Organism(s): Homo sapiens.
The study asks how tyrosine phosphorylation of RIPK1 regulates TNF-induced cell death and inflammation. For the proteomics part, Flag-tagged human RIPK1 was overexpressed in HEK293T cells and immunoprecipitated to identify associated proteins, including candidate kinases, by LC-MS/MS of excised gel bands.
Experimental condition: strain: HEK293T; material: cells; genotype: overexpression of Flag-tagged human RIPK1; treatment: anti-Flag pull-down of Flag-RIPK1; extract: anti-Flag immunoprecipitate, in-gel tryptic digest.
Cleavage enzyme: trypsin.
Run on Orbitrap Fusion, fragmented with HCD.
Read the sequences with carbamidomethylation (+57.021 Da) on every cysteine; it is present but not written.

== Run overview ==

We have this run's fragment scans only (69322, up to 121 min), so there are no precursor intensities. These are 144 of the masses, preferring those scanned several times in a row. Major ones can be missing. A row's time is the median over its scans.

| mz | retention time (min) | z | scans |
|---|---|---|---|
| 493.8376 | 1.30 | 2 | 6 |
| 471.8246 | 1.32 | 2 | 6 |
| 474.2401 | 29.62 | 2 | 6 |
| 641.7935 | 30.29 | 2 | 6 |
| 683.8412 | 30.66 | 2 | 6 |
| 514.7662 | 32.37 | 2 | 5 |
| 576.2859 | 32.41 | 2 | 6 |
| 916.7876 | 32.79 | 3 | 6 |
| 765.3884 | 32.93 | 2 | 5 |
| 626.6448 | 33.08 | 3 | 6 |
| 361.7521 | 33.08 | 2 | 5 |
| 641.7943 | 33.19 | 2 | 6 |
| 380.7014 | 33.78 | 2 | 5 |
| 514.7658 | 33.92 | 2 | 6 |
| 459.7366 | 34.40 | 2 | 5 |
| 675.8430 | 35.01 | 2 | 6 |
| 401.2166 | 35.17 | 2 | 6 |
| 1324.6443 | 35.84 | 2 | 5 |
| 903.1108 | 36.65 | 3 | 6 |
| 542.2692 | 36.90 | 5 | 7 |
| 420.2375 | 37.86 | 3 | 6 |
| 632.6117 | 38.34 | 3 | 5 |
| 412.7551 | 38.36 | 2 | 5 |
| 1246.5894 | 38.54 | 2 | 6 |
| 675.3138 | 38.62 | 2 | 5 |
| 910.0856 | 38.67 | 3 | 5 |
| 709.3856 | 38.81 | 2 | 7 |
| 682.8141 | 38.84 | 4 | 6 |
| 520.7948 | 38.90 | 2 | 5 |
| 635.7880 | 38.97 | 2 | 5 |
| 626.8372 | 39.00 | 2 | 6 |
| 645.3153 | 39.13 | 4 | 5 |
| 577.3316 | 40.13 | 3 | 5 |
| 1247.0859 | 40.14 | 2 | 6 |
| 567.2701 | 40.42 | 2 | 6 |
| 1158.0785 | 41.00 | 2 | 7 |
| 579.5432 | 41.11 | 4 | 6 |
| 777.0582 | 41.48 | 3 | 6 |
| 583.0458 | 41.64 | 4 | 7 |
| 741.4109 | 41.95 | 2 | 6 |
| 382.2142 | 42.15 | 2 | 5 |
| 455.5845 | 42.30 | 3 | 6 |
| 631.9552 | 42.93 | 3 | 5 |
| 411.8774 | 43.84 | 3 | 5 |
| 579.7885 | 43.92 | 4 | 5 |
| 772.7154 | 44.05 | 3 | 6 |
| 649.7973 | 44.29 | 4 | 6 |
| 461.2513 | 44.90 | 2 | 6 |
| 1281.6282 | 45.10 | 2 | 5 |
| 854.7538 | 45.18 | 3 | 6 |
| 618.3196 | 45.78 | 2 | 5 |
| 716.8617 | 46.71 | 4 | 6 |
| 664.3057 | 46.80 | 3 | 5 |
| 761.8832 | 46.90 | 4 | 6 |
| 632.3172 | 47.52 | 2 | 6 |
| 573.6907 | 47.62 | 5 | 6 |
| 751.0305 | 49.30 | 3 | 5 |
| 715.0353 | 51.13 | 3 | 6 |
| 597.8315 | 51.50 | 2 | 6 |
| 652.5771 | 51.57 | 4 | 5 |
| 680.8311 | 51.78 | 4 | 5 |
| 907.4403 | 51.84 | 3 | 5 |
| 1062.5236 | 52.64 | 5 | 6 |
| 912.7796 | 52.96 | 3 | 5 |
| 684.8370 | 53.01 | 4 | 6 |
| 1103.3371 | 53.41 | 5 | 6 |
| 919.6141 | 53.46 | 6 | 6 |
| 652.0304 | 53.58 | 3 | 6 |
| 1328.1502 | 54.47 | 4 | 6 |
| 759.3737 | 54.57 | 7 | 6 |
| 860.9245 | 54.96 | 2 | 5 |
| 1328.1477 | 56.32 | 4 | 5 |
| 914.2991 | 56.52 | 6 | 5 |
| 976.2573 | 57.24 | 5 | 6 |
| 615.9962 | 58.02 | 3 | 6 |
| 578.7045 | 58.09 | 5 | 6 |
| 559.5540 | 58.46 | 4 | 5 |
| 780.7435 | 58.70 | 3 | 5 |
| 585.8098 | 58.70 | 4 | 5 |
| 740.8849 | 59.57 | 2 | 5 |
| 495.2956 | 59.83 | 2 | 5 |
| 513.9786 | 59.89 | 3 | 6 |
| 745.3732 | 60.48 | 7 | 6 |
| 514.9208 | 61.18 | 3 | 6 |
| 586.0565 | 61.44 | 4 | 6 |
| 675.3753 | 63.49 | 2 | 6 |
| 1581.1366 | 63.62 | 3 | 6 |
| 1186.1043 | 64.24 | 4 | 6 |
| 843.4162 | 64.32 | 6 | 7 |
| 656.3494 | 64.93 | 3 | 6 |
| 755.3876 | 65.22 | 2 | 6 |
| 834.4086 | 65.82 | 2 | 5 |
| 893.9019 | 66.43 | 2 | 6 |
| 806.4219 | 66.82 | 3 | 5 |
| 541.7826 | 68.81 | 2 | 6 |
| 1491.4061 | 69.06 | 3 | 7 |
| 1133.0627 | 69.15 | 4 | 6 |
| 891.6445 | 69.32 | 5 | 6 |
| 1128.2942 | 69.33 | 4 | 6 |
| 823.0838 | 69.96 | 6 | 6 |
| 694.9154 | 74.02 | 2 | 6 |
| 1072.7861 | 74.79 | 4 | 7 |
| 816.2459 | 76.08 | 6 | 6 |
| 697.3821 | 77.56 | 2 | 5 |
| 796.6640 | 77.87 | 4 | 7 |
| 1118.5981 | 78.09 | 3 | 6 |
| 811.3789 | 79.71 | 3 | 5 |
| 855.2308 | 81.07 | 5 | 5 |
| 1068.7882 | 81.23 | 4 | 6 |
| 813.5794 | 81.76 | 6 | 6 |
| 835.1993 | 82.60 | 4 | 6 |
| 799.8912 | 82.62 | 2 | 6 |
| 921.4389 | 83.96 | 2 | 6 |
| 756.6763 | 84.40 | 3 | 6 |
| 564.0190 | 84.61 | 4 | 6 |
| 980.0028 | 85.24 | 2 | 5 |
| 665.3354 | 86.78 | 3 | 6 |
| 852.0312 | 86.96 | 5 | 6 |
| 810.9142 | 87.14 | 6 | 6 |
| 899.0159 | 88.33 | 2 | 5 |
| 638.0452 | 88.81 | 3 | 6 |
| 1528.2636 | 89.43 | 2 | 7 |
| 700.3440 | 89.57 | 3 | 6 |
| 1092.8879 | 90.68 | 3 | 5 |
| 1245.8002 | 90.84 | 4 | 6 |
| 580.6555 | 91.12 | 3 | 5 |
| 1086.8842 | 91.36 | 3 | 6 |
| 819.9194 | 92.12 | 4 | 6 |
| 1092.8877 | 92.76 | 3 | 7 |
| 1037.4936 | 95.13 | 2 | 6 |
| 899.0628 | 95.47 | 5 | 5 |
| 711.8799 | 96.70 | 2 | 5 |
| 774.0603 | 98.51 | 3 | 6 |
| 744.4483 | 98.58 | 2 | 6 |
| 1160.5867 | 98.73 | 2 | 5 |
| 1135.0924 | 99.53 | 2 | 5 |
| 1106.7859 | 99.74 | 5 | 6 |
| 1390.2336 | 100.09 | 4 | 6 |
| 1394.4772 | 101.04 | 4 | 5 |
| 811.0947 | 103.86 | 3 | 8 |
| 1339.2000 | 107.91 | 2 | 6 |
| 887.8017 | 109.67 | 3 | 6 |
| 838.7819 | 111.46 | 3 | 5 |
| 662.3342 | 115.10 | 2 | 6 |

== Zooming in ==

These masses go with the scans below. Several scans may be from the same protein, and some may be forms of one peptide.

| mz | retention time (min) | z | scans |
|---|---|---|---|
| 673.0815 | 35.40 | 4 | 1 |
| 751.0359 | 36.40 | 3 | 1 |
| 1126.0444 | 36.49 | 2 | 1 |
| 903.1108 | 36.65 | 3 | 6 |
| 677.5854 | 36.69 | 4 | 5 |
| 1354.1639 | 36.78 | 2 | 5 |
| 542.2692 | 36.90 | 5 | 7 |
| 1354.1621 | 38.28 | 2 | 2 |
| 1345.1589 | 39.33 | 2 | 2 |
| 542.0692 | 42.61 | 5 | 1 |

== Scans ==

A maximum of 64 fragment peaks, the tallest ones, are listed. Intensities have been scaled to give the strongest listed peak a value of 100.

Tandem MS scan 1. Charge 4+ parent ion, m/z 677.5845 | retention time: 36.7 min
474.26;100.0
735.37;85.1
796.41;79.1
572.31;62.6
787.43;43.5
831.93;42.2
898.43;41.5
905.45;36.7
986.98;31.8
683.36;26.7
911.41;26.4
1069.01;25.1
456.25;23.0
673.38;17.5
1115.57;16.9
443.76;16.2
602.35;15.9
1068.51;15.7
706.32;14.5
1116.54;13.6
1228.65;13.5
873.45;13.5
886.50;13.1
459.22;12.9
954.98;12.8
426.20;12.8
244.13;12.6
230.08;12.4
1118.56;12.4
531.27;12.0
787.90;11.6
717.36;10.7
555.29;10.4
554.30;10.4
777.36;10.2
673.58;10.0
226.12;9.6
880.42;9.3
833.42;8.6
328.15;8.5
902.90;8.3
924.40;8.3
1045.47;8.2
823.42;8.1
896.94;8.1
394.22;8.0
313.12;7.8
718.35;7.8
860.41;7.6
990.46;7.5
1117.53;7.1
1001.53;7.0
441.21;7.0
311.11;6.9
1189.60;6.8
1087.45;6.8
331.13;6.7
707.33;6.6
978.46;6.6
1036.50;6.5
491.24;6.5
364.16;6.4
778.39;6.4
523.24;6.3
Peak assignments: 474.26 y4, 602.35 y5, 673.38 y6, 787.43 y7, 394.22 y7^2, 886.50 y8, 443.76 y8^2, 1001.53 y9, 1115.57 y10, 1228.65 y11, 683.36 y12^2, 796.41 y14^2, 531.27 y14^3, 831.93 y15^2, 905.45 y16^2, 986.98 y17^2, 1068.51 y18^2, 860.41 y23^3, 244.13 b2, 459.22 b5, 572.31 b6, 735.37 b7, 898.43 b8, 1045.47 b9, 523.24 b9^2, 911.41 b16^2, 1117.53 b20^2, 456.25 y4-H2O, 787.90 y14-NH3^2, 823.42 y15-NH3^2, 873.45 y16-CH4SO^2, 896.94 y16-NH3^2, 954.98 y17-CH4SO^2, 978.46 y17-NH3^2, 1116.54 y19-NH3^2, 226.12 b2-H2O, 441.21 b5-H2O, 554.30 b6-H2O, 555.29 b6-NH3, 717.36 b7-H2O, 718.35 b7-NH3, 880.42 b8-H2O, 902.90 b16-NH3^2, 311.11 internal-YM(+15.99), 328.15 internal-PTE, 331.13 internal-N(+0.98)GGT, 364.16 internal-PEH, 706.32 internal-PEHLND, 1069.01 y18^2+i
Candidate: KN(+0.98)GGTLYYM(+15.99)APEHLNDVNAKPTEK, 98%

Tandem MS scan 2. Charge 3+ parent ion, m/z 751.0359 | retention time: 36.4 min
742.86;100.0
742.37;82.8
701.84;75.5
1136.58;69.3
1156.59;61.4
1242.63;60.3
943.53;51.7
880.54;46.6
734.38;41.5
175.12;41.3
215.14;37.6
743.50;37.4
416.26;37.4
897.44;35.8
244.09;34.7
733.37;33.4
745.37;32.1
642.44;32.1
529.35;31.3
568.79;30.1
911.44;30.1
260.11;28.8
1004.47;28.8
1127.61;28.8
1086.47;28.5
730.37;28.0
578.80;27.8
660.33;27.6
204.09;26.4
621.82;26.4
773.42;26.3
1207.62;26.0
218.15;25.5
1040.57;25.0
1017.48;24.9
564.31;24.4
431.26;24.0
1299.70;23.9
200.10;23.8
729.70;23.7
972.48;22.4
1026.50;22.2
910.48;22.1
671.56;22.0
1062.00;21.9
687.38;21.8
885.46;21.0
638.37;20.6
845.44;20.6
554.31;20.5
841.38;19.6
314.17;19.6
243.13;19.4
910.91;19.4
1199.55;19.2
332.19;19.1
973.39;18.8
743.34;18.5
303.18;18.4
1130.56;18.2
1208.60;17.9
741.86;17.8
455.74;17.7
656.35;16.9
Peak assignments: 218.15 y2, 332.19 y3, 431.26 y4, 660.33 y6, 773.42 y7, 910.48 y8, 455.74 y8^2, 1136.58 y10, 568.79 y10^2, 1207.62 y11, 1062.00 y19^2, 734.38 b7, 897.44 b8, 910.91 b16^2, 1017.48 b18^2, 729.70 precursor-CH4SO^3, 745.37 precursor-NH3^3
Candidate: KNGGTLYYM(+15.99)APEHLNDVNAK, 99%

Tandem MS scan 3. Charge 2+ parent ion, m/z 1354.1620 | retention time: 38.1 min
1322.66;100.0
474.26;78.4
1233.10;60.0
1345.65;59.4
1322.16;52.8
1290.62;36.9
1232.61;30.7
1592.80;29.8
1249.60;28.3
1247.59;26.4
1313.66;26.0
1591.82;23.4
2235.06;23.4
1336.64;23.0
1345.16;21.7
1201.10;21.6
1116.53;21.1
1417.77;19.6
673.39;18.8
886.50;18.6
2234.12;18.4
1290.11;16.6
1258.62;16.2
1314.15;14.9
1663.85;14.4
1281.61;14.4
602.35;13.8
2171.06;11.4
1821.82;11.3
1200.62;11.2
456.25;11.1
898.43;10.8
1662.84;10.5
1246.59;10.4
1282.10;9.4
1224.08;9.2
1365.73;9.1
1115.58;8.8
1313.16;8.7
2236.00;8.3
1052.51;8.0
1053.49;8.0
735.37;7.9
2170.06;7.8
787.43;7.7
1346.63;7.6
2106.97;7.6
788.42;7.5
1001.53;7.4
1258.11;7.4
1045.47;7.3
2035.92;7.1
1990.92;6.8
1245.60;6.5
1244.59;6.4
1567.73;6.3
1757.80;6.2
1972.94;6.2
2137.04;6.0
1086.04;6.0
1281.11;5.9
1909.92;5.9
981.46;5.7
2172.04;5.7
Same neutral mass as scan 1, in a different charge state. Shared peaks include scan 1's b9, y4, y5, y6, y7, y8, y9 and y10.
Peak assignments: 474.26 y4, 602.35 y5, 673.39 y6, 787.43 y7, 886.50 y8, 1001.53 y9, 1115.58 y10, 1365.73 y12, 1591.82 y14, 1662.84 y15, 1972.94 y17, 1232.61 y22^2, 1290.11 y23^2, 735.37 b7, 898.43 b8, 1045.47 b9, 1821.82 b16, 1053.49 b19^2, 1281.11 b23^2, 456.25 y4-H2O, 1116.53 y19-NH3^2, 1224.08 y22-NH3^2, 1258.11 y23-CH4SO^2, 1281.61 y23-NH3^2, 1052.51 b10-CH4SO, 2170.06 b20-CH4SO, 1322.16 precursor-CH4SO^2, 1345.16 precursor-H2O^2, 1345.65 precursor-NH3^2, 1233.10 y22^2+i, 1290.62 y23^2+i, 1322.66 precursor-CH4SO^2+i, 1663.85 y15+i, 2171.06 b20-CH4SO+i
Candidate: KN(+0.98)GGTLYYM(+15.99)APEHLNDVNAKPTEK, 90%

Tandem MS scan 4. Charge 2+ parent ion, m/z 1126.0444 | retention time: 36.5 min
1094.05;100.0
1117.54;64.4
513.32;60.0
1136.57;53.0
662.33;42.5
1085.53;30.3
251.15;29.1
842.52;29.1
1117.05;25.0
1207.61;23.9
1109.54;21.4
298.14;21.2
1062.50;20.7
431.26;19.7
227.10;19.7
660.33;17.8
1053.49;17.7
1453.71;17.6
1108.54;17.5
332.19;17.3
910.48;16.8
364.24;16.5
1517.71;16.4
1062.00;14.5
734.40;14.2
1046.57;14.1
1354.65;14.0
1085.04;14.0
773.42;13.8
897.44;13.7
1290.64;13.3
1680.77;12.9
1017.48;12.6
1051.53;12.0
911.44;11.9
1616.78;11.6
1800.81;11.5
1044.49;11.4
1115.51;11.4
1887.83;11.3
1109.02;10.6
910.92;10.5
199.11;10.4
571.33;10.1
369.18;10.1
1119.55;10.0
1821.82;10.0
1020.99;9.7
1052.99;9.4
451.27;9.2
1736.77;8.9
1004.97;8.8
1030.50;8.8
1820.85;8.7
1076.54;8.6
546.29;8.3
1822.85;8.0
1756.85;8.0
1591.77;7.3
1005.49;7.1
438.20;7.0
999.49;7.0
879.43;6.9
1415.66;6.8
The same neutral mass as scan 2, in a different charge state and at about the same time. Recurring here: scan 2's y3, y4, y6, y7, y8, y10, y11 and y19^2.
Peak assignments: 332.19 y3, 431.26 y4, 546.29 y5, 660.33 y6, 773.42 y7, 910.48 y8, 1136.57 y10, 1207.61 y11, 1354.65 y12, 1517.71 y13, 1680.77 y14, 1004.97 y18^2, 1062.00 y19^2, 571.33 b6, 734.40 b7, 897.44 b8, 1044.49 b9, 1115.51 b10, 1591.77 b14, 1820.85 b16, 910.92 b16^2, 1017.48 b18^2, 1052.99 b19^2, 1119.55 y10-NH3, 1453.71 y13-CH4SO, 1616.78 y14-CH4SO, 1053.49 y19-NH3^2, 879.43 b8-H2O, 1051.53 b10-CH4SO, 1756.85 b16-CH4SO, 1094.05 precursor-CH4SO^2, 1117.05 precursor-H2O^2, 1117.54 precursor-NH3^2, 199.11 internal-PE-CO, 227.10 internal-PE, 251.15 internal-HL, 298.14 internal-APE, 1062.50 y19^2+i
Candidate: KNGGTLYYM(+15.99)APEHLNDVNAK, 99%

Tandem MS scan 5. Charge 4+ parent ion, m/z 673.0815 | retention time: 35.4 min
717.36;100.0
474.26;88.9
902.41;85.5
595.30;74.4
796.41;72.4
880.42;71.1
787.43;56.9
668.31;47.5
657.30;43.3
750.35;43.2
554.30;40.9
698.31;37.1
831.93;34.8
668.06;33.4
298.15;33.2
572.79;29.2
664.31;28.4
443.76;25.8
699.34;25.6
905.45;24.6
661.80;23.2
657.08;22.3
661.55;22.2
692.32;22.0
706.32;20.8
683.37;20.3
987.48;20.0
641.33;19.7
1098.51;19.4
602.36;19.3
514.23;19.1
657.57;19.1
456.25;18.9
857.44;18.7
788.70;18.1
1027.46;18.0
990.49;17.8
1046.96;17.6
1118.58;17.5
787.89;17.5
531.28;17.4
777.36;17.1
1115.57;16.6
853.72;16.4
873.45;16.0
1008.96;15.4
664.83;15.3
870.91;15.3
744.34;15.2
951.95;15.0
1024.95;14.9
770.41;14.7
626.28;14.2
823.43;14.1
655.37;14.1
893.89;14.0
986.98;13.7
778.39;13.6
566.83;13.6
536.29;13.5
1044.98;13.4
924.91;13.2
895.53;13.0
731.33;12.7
Compared with scan 1, this peptide measures about 18.01 Da lighter. The peaks in common include that scan's y8^2, y10, y12^2, y14^2, y14^3, y15^2, y16^2 and y17^2. Shifted by that mass, divided by the ion's charge: scan 1's b6 to 554.30, b7 to 717.36, b8 to 880.42, b9 to 1027.46, b9^2 to 514.23.
Peak assignments: 474.26 y4, 602.36 y5, 787.43 y7, 443.76 y8^2, 1115.57 y10, 683.37 y12^2, 796.41 y14^2, 531.28 y14^3, 831.93 y15^2, 905.45 y16^2, 986.98 y17^2, 554.30 b6, 717.36 b7, 880.42 b8, 1027.46 b9, 514.23 b9^2, 1098.51 b10, 731.33 b13^2, 902.41 b16^2, 951.95 b17^2, 1008.96 b18^2, 456.25 y4-H2O, 770.41 y7-NH3, 787.89 y14-NH3^2, 873.45 y16-CH4SO^2, 536.29 b6-H2O, 893.89 b16-NH3^2, 657.08 precursor-CH4SO^4, 706.32 internal-PEHLND, 987.48 y17^2+i
Candidate: KN(-17.03)GGTLYYM(+15.99)APEHLNDVNAKPTEK, 70%

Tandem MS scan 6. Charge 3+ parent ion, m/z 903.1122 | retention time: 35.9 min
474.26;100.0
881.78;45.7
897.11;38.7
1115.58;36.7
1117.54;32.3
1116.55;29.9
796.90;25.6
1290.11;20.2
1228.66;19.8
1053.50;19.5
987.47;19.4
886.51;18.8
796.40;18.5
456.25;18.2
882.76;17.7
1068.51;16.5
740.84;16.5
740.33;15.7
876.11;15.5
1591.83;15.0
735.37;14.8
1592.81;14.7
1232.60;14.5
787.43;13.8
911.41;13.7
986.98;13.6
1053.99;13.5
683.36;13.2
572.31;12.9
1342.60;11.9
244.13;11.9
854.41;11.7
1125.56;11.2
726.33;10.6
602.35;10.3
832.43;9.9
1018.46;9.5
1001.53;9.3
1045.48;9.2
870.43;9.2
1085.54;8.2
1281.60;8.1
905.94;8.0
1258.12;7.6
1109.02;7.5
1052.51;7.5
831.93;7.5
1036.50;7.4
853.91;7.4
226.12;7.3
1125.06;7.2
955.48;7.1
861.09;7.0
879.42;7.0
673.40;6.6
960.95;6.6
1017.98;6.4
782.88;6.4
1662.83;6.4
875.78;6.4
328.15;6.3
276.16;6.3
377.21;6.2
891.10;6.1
Same neutral mass as scan 3, at another charge, but 2 min earlier. Recurring here: scan 3's y7, y8, y9, y10, y14, y15, y22^2 and y23^2.
Peak assignments: 276.16 y2, 377.21 y3, 474.26 y4, 602.35 y5, 673.40 y6, 787.43 y7, 886.51 y8, 1001.53 y9, 1115.58 y10, 1228.66 y11, 683.36 y12^2, 1591.83 y14, 796.40 y14^2, 1662.83 y15, 831.93 y15^2, 986.98 y17^2, 1068.51 y18^2, 1125.06 y19^2, 1232.60 y22^2, 1290.11 y23^2, 244.13 b2, 572.31 b6, 735.37 b7, 1045.48 b9, 1342.60 b12, 740.33 b13^2, 853.91 b15^2, 911.41 b16^2, 960.95 b17^2, 1017.98 b18^2, 1053.50 b19^2, 1117.54 b20^2, 456.25 y4-H2O, 1116.55 y19-NH3^2, 1258.12 y23-CH4SO^2, 1281.60 y23-NH3^2, 226.12 b2-H2O, 1052.51 b10-CH4SO, 1109.02 b20-NH3^2, 881.78 precursor-CH4SO^3, 897.11 precursor-H2O^3, 328.15 internal-PTE, 740.84 b13^2+i, 832.43 y15^2+i, 854.41 b15^2+i, 1125.56 y19^2+i
Candidate: KN(+0.98)GGTLYYM(+15.99)APEHLNDVNAKPTEK, 99%

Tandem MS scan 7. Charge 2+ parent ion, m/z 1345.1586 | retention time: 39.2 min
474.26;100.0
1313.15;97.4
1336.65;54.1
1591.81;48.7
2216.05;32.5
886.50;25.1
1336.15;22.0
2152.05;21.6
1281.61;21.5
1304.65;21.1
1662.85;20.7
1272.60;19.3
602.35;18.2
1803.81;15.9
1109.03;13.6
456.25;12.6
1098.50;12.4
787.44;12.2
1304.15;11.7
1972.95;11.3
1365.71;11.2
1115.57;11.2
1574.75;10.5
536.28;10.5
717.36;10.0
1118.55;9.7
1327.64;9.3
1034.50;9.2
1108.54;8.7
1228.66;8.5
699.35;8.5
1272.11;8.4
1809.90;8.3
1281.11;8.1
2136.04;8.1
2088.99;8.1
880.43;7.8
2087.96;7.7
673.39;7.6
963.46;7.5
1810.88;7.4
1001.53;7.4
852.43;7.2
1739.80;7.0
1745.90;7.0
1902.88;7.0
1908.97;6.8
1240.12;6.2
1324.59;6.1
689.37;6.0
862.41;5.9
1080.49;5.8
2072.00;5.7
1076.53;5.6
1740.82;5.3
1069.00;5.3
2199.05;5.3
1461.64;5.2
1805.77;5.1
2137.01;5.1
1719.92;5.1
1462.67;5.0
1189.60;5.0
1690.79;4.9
Against scan 1, the neutral mass is about 18.01 Da lighter. Recurring here: that scan's y4, y5, y6, y7, y8, y9, y10 and y11. Shifted by that mass, divided by the ion's charge: scan 1's b7 to 717.36, b8 to 880.43, b20^2 to 1108.54.
Peak assignments: 474.26 y4, 602.35 y5, 673.39 y6, 787.44 y7, 886.50 y8, 1001.53 y9, 1115.57 y10, 1228.66 y11, 1365.71 y12, 1591.81 y14, 1662.85 y15, 1809.90 y16, 1972.95 y17, 2136.04 y18, 1281.11 y23^2, 717.36 b7, 880.43 b8, 1098.50 b10, 1324.59 b12, 1461.64 b13, 1574.75 b14, 1803.81 b16, 1902.88 b17, 2087.96 b19, 2216.05 b20, 1108.54 b20^2, 1272.11 b23^2, 456.25 y4-H2O, 1745.90 y16-CH4SO, 1272.60 y23-NH3^2, 536.28 b6-H2O, 699.35 b7-H2O, 862.41 b8-H2O, 963.46 b9-CH4SO, 1034.50 b10-CH4SO, 1080.49 b10-H2O, 2152.05 b20-CH4SO, 2199.05 b20-NH3, 689.37 a7, 852.43 a8, 1313.15 precursor-CH4SO^2, 1336.15 precursor-H2O^2, 1336.65 precursor-NH3^2, 1109.03 b20^2+i, 1281.61 y23^2+i
Candidate: KN(-17.03)GGTLYYM(+15.99)APEHLNDVNAKPTEK, 70%

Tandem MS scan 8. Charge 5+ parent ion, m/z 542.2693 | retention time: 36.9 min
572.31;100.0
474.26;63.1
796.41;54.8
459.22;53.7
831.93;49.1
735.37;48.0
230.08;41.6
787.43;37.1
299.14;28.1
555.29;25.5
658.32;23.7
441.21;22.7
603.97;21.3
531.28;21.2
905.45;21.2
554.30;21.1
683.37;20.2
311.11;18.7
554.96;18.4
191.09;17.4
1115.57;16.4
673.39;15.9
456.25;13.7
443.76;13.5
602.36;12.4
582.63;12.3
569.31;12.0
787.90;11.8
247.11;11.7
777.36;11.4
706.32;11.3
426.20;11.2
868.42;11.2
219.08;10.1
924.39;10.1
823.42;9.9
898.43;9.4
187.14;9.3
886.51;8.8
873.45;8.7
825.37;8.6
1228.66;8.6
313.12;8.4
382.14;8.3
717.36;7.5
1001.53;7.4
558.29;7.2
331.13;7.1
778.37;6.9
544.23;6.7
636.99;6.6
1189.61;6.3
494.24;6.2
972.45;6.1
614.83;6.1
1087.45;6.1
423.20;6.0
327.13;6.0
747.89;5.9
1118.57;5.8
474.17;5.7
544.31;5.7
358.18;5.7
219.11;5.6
Same neutral mass as scan 3, at another charge. The peaks in common include that scan's b8, y4, y5, y6, y7, y8, y9 and y10.
Peak assignments: 474.26 y4, 602.36 y5, 673.39 y6, 787.43 y7, 886.51 y8, 443.76 y8^2, 1001.53 y9, 1115.57 y10, 558.29 y10^2, 1228.66 y11, 614.83 y11^2, 683.37 y12^2, 747.89 y13^2, 796.41 y14^2, 531.28 y14^3, 831.93 y15^2, 554.96 y15^3, 905.45 y16^2, 603.97 y16^3, 658.32 y17^3, 358.18 b4, 459.22 b5, 572.31 b6, 735.37 b7, 898.43 b8, 456.25 y4-H2O, 787.90 y14-NH3^2, 823.42 y15-NH3^2, 873.45 y16-CH4SO^2, 441.21 b5-H2O, 554.30 b6-H2O, 717.36 b7-H2O, 544.31 a6, 191.09 internal-M(+15.99)A-CO, 219.08 internal-M(+15.99)A, 299.14 internal-YY-CO, 311.11 internal-YM(+15.99), 327.13 internal-YY, 331.13 internal-N(+0.98)GGT, 382.14 internal-YM(+15.99)A, 474.17 internal-YYM(+15.99), 706.32 internal-PEHLND, 555.29 y15^3+i
Candidate: KN(+0.98)GGTLYYM(+15.99)APEHLNDVNAKPTEK, 95%

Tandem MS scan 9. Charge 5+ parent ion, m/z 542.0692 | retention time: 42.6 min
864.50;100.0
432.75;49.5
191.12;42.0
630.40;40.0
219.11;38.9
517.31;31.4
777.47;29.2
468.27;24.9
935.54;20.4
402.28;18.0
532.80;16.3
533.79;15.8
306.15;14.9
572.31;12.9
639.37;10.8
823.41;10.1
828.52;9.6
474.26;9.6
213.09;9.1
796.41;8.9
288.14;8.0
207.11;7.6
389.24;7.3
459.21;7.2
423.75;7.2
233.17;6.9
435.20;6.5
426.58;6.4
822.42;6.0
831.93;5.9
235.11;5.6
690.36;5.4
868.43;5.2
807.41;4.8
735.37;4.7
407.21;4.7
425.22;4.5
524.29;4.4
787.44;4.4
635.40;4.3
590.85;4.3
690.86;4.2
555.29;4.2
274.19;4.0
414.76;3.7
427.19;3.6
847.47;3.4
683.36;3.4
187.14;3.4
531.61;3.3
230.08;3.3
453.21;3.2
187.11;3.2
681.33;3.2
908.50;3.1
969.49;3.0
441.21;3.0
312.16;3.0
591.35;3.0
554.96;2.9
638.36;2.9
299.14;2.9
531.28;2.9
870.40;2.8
Against scan 1, this peptide measures about 1.00 Da lighter. The peaks in common include scan 1's y4, y7, y12^2, y14^2, y14^3 and y15^2.
Peak assignments: 474.26 y4, 787.44 y7, 683.36 y12^2, 796.41 y14^2, 531.28 y14^3, 831.93 y15^2, 554.96 y15^3, 823.41 y15-NH3^2, 441.21 b5-NH3, 531.61 y14^3+i, 555.29 y15^3+i
Candidate: KNGGTLYYM(+15.99)APEHLNDVNAKPTEK, 60%
Likely co-fragmented peptide: FASFIDKVR, 2+, precursor 541.81. Ions: 219.11 b2, 274.19 y2, 306.15 b3, 402.28 y3, 453.21 b4, 517.31 y4, 630.40 y5, 681.33 b6, 777.47 y6, 864.50 y7, 908.50 b8, 935.54 y8

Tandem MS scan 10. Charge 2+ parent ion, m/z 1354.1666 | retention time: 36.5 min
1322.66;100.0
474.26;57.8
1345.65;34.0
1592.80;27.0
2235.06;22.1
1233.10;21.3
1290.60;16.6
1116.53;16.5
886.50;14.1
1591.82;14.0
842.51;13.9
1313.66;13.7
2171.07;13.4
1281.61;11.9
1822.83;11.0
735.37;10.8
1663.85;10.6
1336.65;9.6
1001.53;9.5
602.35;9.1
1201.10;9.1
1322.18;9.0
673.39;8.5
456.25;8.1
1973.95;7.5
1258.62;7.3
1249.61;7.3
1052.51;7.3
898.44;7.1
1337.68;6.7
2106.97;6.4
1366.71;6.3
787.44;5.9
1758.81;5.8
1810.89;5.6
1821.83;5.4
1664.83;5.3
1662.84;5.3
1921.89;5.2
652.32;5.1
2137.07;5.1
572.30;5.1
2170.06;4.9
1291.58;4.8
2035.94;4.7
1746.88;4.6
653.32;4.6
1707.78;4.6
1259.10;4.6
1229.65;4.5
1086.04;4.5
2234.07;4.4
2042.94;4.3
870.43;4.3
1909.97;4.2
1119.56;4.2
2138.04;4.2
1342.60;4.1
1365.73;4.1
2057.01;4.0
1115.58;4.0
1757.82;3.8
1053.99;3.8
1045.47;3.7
The same neutral mass as scan 6, at another charge. Shared peaks include that scan's y5, y6, y7, y8, y9, y10, y14 and y15.
Peak assignments: 474.26 y4, 602.35 y5, 673.39 y6, 787.44 y7, 886.50 y8, 1001.53 y9, 1115.58 y10, 1365.73 y12, 1591.82 y14, 1662.84 y15, 572.30 b6, 735.37 b7, 898.44 b8, 1045.47 b9, 1342.60 b12, 1821.83 b16, 2234.07 b20, 456.25 y4-H2O, 1116.53 y19-NH3^2, 1281.61 y23-NH3^2, 1052.51 b10-CH4SO, 1757.82 b16-CH4SO, 2170.06 b20-CH4SO, 1345.65 precursor-NH3^2, 1663.85 y15+i, 1758.81 b16-CH4SO+i, 1822.83 b16+i
Candidate: KN(+0.98)GGTLYYM(+15.99)APEHLNDVNAKPTEK, 50%

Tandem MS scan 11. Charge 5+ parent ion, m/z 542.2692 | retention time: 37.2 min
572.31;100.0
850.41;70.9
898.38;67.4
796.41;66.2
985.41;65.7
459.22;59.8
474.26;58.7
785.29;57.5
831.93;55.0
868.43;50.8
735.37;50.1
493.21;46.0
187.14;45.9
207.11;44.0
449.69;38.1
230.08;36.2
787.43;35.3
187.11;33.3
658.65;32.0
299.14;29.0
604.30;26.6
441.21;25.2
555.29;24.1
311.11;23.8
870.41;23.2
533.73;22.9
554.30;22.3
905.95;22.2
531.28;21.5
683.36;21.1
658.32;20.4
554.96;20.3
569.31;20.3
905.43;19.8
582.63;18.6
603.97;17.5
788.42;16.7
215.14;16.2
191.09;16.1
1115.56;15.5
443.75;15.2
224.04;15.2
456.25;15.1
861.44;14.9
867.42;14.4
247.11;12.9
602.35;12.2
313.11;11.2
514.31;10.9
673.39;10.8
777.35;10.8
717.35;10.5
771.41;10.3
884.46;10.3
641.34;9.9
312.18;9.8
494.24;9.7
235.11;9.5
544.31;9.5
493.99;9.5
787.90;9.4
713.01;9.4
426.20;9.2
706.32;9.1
The same neutral mass as scan 3, in a different charge state. Shared peaks include scan 3's b7, y4, y5, y6, y7 and y10.
Peak assignments: 474.26 y4, 602.35 y5, 673.39 y6, 787.43 y7, 443.75 y8^2, 1115.56 y10, 683.36 y12^2, 796.41 y14^2, 531.28 y14^3, 831.93 y15^2, 554.96 y15^3, 905.43 y16^2, 603.97 y16^3, 658.32 y17^3, 459.22 b5, 572.31 b6, 735.37 b7, 456.25 y4-H2O, 787.90 y14-NH3^2, 441.21 b5-H2O, 554.30 b6-H2O, 717.35 b7-H2O, 544.31 a6, 706.32 internal-PEHLND, 555.29 y15^3+i, 658.65 y17^3+i
Candidate: KN(+0.98)GGTLYYM(+15.99)APEHLNDVNAKPTEK, 90%

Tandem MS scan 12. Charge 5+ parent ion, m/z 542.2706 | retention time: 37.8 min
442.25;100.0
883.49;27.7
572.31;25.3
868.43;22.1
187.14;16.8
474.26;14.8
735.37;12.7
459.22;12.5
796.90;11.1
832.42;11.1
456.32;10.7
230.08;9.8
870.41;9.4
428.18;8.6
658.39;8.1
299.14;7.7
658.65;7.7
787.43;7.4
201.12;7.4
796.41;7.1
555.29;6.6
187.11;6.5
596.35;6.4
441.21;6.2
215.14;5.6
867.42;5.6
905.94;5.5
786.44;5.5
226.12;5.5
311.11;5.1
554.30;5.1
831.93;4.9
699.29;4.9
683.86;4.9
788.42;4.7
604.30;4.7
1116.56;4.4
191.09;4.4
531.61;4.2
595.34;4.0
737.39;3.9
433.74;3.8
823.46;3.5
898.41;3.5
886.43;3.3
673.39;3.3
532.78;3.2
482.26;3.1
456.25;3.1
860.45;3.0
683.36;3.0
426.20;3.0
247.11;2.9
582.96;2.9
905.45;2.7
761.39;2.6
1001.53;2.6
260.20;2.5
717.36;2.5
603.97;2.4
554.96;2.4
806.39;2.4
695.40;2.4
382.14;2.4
Same neutral mass as scan 6, in a different charge state, but 2 min later. Recurring here: scan 6's b7, y4, y6, y7, y9, y12^2, y14^2 and y15^2.
Peak assignments: 474.26 y4, 673.39 y6, 787.43 y7, 1001.53 y9, 683.36 y12^2, 796.41 y14^2, 831.93 y15^2, 554.96 y15^3, 905.45 y16^2, 603.97 y16^3, 459.22 b5, 572.31 b6, 735.37 b7, 456.25 y4-H2O, 226.12 b2-H2O, 441.21 b5-H2O, 554.30 b6-H2O, 717.36 b7-H2O, 683.86 y12^2+i
Candidate: KN(+0.98)GGTLYYM(+15.99)APEHLNDVNAKPTEK, 90%

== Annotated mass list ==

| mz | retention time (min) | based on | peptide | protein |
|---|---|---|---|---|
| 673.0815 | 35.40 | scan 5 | KN(-17.03)GGTLYYM(+15.99)APEHLNDVNAKPTEK (uncertain) | RIPK1, if the peptide is right |
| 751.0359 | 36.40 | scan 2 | KNGGTLYYM(+15.99)APEHLNDVNAK | RIPK1 |
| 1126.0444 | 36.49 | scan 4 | KNGGTLYYM(+15.99)APEHLNDVNAK | RIPK1 |
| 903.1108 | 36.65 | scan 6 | KN(+0.98)GGTLYYM(+15.99)APEHLNDVNAKPTEK | RIPK1 |
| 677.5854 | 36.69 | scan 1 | KN(+0.98)GGTLYYM(+15.99)APEHLNDVNAKPTEK | RIPK1 |
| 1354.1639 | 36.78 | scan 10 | KN(+0.98)GGTLYYM(+15.99)APEHLNDVNAKPTEK (uncertain) | RIPK1, if the peptide is right |
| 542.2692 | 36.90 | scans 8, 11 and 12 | KN(+0.98)GGTLYYM(+15.99)APEHLNDVNAKPTEK | RIPK1 |
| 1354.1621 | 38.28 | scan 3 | KN(+0.98)GGTLYYM(+15.99)APEHLNDVNAKPTEK | RIPK1 |
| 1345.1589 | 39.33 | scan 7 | KN(-17.03)GGTLYYM(+15.99)APEHLNDVNAKPTEK (uncertain) | RIPK1, if the peptide is right |
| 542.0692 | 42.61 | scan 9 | KNGGTLYYM(+15.99)APEHLNDVNAKPTEK (uncertain) | RIPK1, if the peptide is right |

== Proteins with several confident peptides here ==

- Scans 1, 2, 3, 4, 6, 8, 11 and 12: 2 peptides of Receptor-interacting serine/threonine-protein kinase 1 (RIPK1, Q13546). These scans cover residues 185-208 of its 671 residues. Scans 5, 7, 9 and 10 may belong here too.